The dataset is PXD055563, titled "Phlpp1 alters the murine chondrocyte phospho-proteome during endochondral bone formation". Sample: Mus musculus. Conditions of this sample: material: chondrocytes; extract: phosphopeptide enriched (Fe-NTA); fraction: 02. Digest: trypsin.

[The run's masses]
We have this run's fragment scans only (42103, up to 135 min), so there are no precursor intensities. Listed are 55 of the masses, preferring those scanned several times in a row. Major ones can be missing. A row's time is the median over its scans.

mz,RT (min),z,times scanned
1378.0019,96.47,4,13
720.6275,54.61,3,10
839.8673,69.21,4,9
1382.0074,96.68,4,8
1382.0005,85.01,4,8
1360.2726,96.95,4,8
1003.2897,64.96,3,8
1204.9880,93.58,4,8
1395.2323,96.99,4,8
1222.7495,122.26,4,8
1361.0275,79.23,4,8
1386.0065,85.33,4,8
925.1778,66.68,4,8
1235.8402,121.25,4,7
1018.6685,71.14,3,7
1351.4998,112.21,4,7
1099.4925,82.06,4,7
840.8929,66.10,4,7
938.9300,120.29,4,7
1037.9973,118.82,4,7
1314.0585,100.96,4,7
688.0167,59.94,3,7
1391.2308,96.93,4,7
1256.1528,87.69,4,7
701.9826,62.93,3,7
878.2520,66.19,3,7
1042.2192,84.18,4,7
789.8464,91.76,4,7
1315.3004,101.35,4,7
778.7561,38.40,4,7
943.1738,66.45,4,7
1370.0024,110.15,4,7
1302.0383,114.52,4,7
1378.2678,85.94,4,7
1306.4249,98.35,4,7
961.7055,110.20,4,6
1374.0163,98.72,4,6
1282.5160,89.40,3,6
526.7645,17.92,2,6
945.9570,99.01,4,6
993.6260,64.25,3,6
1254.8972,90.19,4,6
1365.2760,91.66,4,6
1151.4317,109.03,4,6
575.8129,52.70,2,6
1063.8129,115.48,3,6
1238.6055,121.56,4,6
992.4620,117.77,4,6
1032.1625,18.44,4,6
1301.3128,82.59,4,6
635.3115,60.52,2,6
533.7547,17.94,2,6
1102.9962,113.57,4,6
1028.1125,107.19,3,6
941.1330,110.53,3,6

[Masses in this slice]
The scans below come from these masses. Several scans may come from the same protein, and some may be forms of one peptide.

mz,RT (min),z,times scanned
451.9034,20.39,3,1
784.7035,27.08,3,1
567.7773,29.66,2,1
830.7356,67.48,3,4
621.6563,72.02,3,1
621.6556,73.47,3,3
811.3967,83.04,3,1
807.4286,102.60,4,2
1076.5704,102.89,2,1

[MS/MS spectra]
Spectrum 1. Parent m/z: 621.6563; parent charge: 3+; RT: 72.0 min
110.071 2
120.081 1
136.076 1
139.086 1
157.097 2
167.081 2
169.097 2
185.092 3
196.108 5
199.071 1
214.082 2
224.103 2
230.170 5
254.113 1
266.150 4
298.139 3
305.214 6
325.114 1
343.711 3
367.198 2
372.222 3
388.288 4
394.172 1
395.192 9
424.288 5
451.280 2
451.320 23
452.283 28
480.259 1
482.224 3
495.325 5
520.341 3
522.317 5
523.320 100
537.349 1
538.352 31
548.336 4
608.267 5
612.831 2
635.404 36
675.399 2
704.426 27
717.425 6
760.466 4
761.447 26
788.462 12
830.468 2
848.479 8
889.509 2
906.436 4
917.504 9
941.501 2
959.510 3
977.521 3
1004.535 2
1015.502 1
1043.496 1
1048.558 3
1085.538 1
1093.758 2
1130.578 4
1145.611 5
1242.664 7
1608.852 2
Best hit: [TMTpro]-FAPPAESGS[Phospho]PSK[TMTpro]
Certainty: 99%
Other possibilities: -
Fragment ions:
523.320,b2
635.404,y3
538.352,y2
452.283,b1
704.426,y4-H3PO4
761.447,y5-H3PO4
451.320,y1
788.462,b5
917.504,b6
395.192,int. PPAE
848.479,y6-H3PO4
1242.664,y10-H3PO4
305.214,intact tag
717.425,b4
495.325,a2
424.288,a1
1145.611,y9-H3PO4
1130.578,b9-H3PO4
760.466,a5
266.150,int. APP
977.521,y7-H3PO4
520.341,y2-H2O
1048.558,y8-H3PO4
185.092,int. PS
298.139,int. PAE
482.224,int. PPAES
1004.535,b7
167.081,int. PS-H2O
889.509,a6
157.097,int. PS-CO
169.097,int. AP
120.081,Imm-F

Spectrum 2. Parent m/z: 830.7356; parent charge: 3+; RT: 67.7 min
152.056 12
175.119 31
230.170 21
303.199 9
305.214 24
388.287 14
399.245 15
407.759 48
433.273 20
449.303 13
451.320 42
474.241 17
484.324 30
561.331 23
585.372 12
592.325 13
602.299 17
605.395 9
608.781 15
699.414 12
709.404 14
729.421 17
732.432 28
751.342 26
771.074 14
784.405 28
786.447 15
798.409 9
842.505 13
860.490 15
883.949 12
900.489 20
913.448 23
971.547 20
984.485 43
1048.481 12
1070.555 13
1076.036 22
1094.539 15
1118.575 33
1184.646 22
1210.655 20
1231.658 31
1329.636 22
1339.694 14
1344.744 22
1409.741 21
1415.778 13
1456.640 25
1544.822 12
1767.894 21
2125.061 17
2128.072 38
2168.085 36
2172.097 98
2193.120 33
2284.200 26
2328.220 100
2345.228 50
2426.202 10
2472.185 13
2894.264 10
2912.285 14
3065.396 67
Best hit: [TMTpro]-TRTS[Phospho]QEELLAEM[Oxidation]VQGQNR
Certainty: 55%
Other possibilities: [TMTpro]-TRT[Phospho]SQEELLAEM[Oxidation]VQGQNR (confidence 25%); [TMTpro]-T[Phospho]RTSQEELLAEM[Oxidation]VQGQNR (confidence 20%)
Too few site-determining ions to place the modification firmly.
Fragment ions for the first candidate:
984.485,y9-CH4SO
1118.575,b7-H3PO4
175.119,y1
1231.658,b8-H3PO4
784.405,y7-CH4SO
732.432,b4-H3PO4
305.214,intact tag
913.448,y8-CH4SO
1329.636,b8
1344.744,b9-H3PO4
1210.655,y11-CH4SO
474.241,y4
602.299,y5
608.781,b7++
860.490,b5-H3PO4
1339.694,y12-CH4SO
1415.778,b10-H3PO4
1544.822,b11-H3PO4
1048.481,y9

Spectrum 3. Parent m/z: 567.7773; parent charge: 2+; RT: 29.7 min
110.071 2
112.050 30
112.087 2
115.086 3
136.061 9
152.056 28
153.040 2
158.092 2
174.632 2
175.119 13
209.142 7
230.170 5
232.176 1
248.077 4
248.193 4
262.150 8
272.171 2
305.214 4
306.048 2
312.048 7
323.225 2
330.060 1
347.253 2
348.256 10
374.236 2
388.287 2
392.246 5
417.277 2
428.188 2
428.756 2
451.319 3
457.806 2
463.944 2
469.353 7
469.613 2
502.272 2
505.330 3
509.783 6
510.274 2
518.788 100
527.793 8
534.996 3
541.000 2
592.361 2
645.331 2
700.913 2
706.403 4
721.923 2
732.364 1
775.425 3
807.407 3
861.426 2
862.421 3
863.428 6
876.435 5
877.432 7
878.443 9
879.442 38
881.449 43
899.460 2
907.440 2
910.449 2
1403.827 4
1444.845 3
Best hit: [TMTpro]-SISNS[Phospho]SR
Certainty: 95%
Other possibilities: -
Fragment ions:
518.788,prec-H3PO4++
175.119,y1
262.150,y2
392.246,b1
305.214,intact tag
706.403,b4
505.330,b2
775.425,b5-H3PO4
112.087,Imm-R-NH3
592.361,b3
645.331,y6-H3PO4
158.092,y1-NH3

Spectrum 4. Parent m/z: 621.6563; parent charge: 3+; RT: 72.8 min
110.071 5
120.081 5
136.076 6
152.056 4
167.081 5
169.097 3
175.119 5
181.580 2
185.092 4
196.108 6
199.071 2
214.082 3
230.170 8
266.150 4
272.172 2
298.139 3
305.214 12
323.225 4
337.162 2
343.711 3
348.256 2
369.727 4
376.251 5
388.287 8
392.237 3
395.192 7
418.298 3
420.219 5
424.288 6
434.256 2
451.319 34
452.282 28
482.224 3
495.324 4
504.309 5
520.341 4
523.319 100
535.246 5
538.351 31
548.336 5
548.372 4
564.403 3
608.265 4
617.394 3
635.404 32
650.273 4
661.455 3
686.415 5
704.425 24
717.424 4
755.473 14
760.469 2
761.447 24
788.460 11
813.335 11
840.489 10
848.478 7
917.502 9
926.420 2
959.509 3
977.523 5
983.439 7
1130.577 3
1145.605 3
The same precursor as scan 1. The peaks in common include scan 1's b1, b2, b4, b5, b6, y1, y2 and y3.
Best hit: [TMTpro]-FAPPAESGS[Phospho]PSK[TMTpro]
Certainty: 98%
Other possibilities: -
Fragment ions:
523.319,b2
451.319,y1
635.404,y3
538.351,y2
452.282,b1
761.447,y5-H3PO4
704.425,y4-H3PO4
305.214,intact tag
788.460,b5
917.502,b6
395.192,int. PPAE
848.478,y6-H3PO4
424.288,a1
167.081,int. PS-H2O
120.081,Imm-F
977.523,y7-H3PO4
717.424,b4
495.324,a2
185.092,int. PS
520.341,y2-H2O
266.150,int. APP
1130.577,b9-H3PO4
482.224,int. PPAES
1145.605,y9-H3PO4
298.139,int. PAE
617.394,y3-H2O
169.097,int. AP
760.469,a5

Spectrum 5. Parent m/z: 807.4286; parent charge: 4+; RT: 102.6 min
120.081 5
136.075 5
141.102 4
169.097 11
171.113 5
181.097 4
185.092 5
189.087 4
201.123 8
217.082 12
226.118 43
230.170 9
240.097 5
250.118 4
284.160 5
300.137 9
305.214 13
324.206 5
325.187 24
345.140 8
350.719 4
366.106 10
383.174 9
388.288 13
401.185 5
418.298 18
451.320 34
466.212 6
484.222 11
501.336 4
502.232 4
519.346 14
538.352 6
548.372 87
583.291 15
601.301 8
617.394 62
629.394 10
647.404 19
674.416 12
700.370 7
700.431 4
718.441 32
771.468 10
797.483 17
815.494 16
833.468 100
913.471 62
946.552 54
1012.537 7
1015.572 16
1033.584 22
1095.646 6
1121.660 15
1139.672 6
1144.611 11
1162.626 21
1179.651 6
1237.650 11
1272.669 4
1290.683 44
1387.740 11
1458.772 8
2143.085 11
Best hit: [TMTpro]-LTQADISEQPAMTTVVPQVPTS[Phospho]PK[TMTpro]
Certainty: 99%
Other possibilities: -
Fragment ions:
833.468,b5
548.372,y2
617.394,y3-H3PO4
913.471,y5
946.552,b6
1290.683,b9
226.118,int. QP
451.320,y1
718.441,b4
325.187,int. VPQ
1033.584,b7
1162.626,b8
647.404,b3
418.298,b1
815.494,y5-H3PO4
1015.572,b7-H2O
519.346,b2
305.214,intact tag
217.082,int. SE
1144.611,b8-H2O
169.097,int. PA
1237.650,y8
1387.740,b10
629.394,b3-H2O
366.106,int. PTS[Phospho]
300.137,int. PAM
601.301,int. PAMTTV
345.140,int. SEQ
201.123,int. IS
1458.772,b11
1012.537,y6
1139.672,y8-H3PO4
401.185,int. PAMT
501.336,b2-H2O
700.431,b4-H2O
1272.669,b9-H2O
502.232,int. PAMTT
141.102,int. PA-CO
189.087,int. SE-CO

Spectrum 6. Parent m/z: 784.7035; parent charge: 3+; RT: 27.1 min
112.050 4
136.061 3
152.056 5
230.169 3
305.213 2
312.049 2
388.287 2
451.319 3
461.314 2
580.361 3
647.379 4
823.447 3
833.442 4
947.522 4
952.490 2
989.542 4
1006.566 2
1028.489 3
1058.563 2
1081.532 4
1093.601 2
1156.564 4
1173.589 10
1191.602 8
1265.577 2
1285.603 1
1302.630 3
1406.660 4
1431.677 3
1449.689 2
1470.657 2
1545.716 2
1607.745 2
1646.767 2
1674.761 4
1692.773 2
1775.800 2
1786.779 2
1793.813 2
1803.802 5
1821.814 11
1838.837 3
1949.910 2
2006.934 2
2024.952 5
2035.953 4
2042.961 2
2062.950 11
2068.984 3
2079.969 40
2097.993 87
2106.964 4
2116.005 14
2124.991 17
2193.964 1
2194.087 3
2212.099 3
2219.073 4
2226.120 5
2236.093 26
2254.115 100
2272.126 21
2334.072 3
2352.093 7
Best hit: [TMTpro]-RGEGERS[Phospho]DEENEEK[TMTpro]
Certainty: 90%
Other possibilities: -
Fragment ions:
1173.589,b8-H3PO4
2352.093,prec
1803.802,b13-H3PO4
989.542,b6
833.442,b5
1674.761,b12-H3PO4
1081.532,y6
647.379,b3
451.319,y1
1302.630,b9-H3PO4
1431.677,b10-H3PO4
823.447,y4
580.361,y2
461.314,b1
1058.563,b7-H3PO4
1793.813,y13-H3PO4
305.213,intact tag
1545.716,b11-H3PO4
952.490,y5
1265.577,y8-H3PO4
1607.745,y11-H3PO4

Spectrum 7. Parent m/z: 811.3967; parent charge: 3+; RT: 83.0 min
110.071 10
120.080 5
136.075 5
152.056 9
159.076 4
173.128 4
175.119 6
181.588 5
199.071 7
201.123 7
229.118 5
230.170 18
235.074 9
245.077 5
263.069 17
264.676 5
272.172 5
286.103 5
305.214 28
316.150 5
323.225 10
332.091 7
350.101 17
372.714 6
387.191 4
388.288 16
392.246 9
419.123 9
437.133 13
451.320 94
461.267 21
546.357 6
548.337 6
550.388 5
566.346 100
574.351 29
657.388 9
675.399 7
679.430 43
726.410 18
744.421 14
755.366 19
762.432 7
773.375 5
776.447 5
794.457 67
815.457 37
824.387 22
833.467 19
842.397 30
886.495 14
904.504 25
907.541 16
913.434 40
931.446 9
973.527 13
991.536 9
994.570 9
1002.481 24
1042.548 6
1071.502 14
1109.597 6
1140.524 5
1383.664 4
Best hit: [TMTpro]-SS[Phospho]ITSAASSM[Oxidation]DSLDIDK[TMTpro]
Certainty: 98%
Other possibilities: -
Fragment ions:
566.346,y2
451.320,y1
794.457,y4
679.430,y3
913.434,b6-H2O
842.397,b5-H2O
574.351,b3-H3PO4
305.214,intact tag
904.504,b7-H3PO4
1002.481,b7
461.267,b2-H3PO4
755.366,b4-H2O
833.467,b6-H3PO4
350.101,int. SM[Oxidation]D
263.069,int. M[Oxidation]D
907.541,y5
1071.502,b8-H2O
437.133,int. SSM[Oxidation]D
235.074,int. SM[Oxidation]
994.570,y6
931.446,b6
392.246,b1
991.536,b8-H3PO4
762.432,b5-H3PO4
332.091,int. SM[Oxidation]D-H2O
201.123,int. SL
675.399,b4-H3PO4
548.337,y2-H2O
1109.597,y7
316.150,int. DSL
776.447,y4-H2O
229.118,int. LD
773.375,b4
159.076,int. SA
173.128,int. SL-CO

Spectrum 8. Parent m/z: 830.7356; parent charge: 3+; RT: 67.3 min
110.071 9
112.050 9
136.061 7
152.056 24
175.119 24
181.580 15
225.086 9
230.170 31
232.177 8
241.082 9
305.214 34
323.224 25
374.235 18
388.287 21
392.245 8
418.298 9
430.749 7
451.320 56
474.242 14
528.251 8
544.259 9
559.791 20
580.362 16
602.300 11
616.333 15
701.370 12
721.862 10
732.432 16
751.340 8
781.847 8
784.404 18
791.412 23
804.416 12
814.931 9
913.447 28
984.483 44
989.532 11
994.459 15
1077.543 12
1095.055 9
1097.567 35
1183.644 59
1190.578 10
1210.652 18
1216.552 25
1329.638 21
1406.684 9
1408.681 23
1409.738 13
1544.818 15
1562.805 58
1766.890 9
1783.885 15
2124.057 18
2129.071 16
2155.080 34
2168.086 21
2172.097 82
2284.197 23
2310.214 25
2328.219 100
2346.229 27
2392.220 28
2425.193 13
Best hit: [TMTpro]-TRTS[Phospho]QEELLAEM[Oxidation]VQGQNR
Certainty: 60%
Other possibilities: [TMTpro]-TRT[Phospho]SQEELLAEM[Oxidation]VQGQNR (confidence 20%); [TMTpro]-T[Phospho]RTSQEELLAEM[Oxidation]VQGQNR (confidence 15%)
Too few site-determining ions to place the modification firmly.
Fragment ions for the first candidate:
984.483,y9-CH4SO
1097.567,y10-CH4SO
305.214,intact tag
913.447,y8-CH4SO
1216.552,b7
175.119,y1
1329.638,b8
559.791,b7-H3PO4++
1210.652,y11-CH4SO
784.404,y7-CH4SO
732.432,b4-H3PO4
1544.818,b11-H3PO4
616.333,b8-H3PO4++
474.242,y4
701.370,y6
989.532,b6-H3PO4
602.300,y5
721.862,b9++
544.259,b6++
430.749,b5-H3PO4++

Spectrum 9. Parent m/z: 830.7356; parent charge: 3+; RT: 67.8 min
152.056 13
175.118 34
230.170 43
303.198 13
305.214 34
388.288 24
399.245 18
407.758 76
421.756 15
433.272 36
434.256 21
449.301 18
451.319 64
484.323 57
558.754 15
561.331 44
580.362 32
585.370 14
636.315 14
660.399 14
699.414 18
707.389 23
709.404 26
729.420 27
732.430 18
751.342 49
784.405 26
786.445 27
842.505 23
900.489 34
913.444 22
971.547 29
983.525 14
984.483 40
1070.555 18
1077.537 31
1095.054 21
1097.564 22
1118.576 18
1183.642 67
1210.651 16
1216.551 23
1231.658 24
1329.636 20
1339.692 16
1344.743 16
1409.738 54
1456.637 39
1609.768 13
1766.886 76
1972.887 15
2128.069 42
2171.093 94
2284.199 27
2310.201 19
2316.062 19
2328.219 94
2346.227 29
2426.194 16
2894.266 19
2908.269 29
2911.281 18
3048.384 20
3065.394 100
Best hit: [TMTpro]-TRTS[Phospho]QEELLAEM[Oxidation]VQGQNR
Certainty: 55%
Other possibilities: [TMTpro]-TRT[Phospho]SQEELLAEM[Oxidation]VQGQNR (confidence 25%); [TMTpro]-T[Phospho]RTSQEELLAEM[Oxidation]VQGQNR (confidence 10%)
Too few site-determining ions to place the modification firmly.
Fragment ions for the first candidate:
984.483,y9-CH4SO
305.214,intact tag
175.118,y1
784.405,y7-CH4SO
1231.658,b8-H3PO4
1216.551,b7
913.444,y8-CH4SO
1097.564,y10-CH4SO
1329.636,b8
2316.062,b17
732.430,b4-H3PO4
1118.576,b7-H3PO4
1210.651,y11-CH4SO
1339.692,y12-CH4SO
1344.743,b9-H3PO4

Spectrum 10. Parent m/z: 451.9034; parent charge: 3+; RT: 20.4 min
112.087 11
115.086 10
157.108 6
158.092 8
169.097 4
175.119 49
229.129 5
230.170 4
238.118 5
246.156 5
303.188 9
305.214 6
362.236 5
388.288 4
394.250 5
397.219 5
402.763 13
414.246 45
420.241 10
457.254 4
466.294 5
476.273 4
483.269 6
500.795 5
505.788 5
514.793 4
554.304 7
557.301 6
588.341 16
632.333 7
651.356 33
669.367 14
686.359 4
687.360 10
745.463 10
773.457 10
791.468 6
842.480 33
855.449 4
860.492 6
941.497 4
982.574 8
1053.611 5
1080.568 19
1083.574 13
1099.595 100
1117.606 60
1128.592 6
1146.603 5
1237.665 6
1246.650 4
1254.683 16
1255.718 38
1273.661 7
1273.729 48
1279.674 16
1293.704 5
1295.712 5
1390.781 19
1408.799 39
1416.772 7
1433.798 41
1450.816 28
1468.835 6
Best hit: [TMTpro]-GSRPAS[Phospho]PAAR
Certainty: 99%
Other possibilities: -
Fragment ions:
175.119,y1
414.246,y4
651.356,y7-H3PO4
842.480,b6-H3PO4
588.341,b3-NH3
112.087,Imm-R-NH3
773.457,b5
745.463,a5
303.188,b3++
158.092,y1-NH3
554.304,y6-H3PO4
483.269,y5-H3PO4
305.214,intact tag
157.108,y1-H2O
397.219,y4-NH3
505.788,b8-H3PO4++
246.156,y2
229.129,y2-NH3
362.236,b1

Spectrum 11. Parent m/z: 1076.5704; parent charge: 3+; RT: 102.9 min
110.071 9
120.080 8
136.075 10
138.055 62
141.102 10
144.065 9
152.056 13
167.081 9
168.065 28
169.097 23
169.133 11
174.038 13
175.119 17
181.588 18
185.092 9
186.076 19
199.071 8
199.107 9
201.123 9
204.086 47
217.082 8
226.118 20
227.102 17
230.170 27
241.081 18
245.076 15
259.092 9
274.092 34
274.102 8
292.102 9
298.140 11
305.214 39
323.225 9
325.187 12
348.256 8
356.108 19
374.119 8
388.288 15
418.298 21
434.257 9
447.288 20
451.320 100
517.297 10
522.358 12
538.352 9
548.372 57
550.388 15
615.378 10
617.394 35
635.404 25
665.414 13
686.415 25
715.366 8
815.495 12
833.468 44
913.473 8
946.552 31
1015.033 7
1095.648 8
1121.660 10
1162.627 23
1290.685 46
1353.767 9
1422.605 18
Best hit: [TMTpro]-LTQADISEQPAMTTVVPQVPTS[Phospho]PK[TMTpro] at M+1
Certainty: 85%
Other possibilities: [TMTpro]-LTQADISEQPAMTTVVPQVPT[Phospho]SPK[TMTpro] at M+1 (confidence 5%)
Too few site-determining ions to place the modification firmly.
Fragment ions for the first candidate:
451.320,y1
548.372,y2
1290.685,b9
833.468,b5
305.214,intact tag
617.394,y3-H3PO4
946.552,b6
1162.627,b8
418.298,b1
325.187,int. VPQ
815.495,y5-H3PO4
913.473,y5
715.366,y3

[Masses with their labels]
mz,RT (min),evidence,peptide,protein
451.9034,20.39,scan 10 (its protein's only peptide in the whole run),[TMTpro]-GSRPAS[Phospho]PAAR,Kansl3 (rests on one peptide)
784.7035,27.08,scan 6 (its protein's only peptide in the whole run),[TMTpro]-RGEGERS[Phospho]DEENEEK[TMTpro],Polr3g (rests on one peptide)
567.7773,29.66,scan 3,[TMTpro]-SISNS[Phospho]SR,Raph1
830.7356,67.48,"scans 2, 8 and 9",[TMTpro]-TRTS[Phospho]QEELLAEM[Oxidation]VQGQNR (site uncertain),Zc3h14
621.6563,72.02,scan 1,[TMTpro]-FAPPAESGS[Phospho]PSK[TMTpro],Raph1
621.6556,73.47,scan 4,[TMTpro]-FAPPAESGS[Phospho]PSK[TMTpro],Raph1
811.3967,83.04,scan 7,[TMTpro]-SS[Phospho]ITSAASSM[Oxidation]DSLDIDK[TMTpro],Raph1
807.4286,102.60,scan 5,[TMTpro]-LTQADISEQPAMTTVVPQVPTS[Phospho]PK[TMTpro],Raph1
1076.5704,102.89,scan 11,[TMTpro]-LTQADISEQPAMTTVVPQVPTS[Phospho]PK[TMTpro] at M+1 (site uncertain),Raph1

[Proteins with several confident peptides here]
- Scans 1, 3, 4, 5, 7 and 11: 4 peptides of Ras association (RalGDS/AF-6) and pleckstrin homology domains 1 (Raph1, F2Z3U3). These scans cover residues 203-226, 1019-1030 and 1148-1171 of its 1266 residues.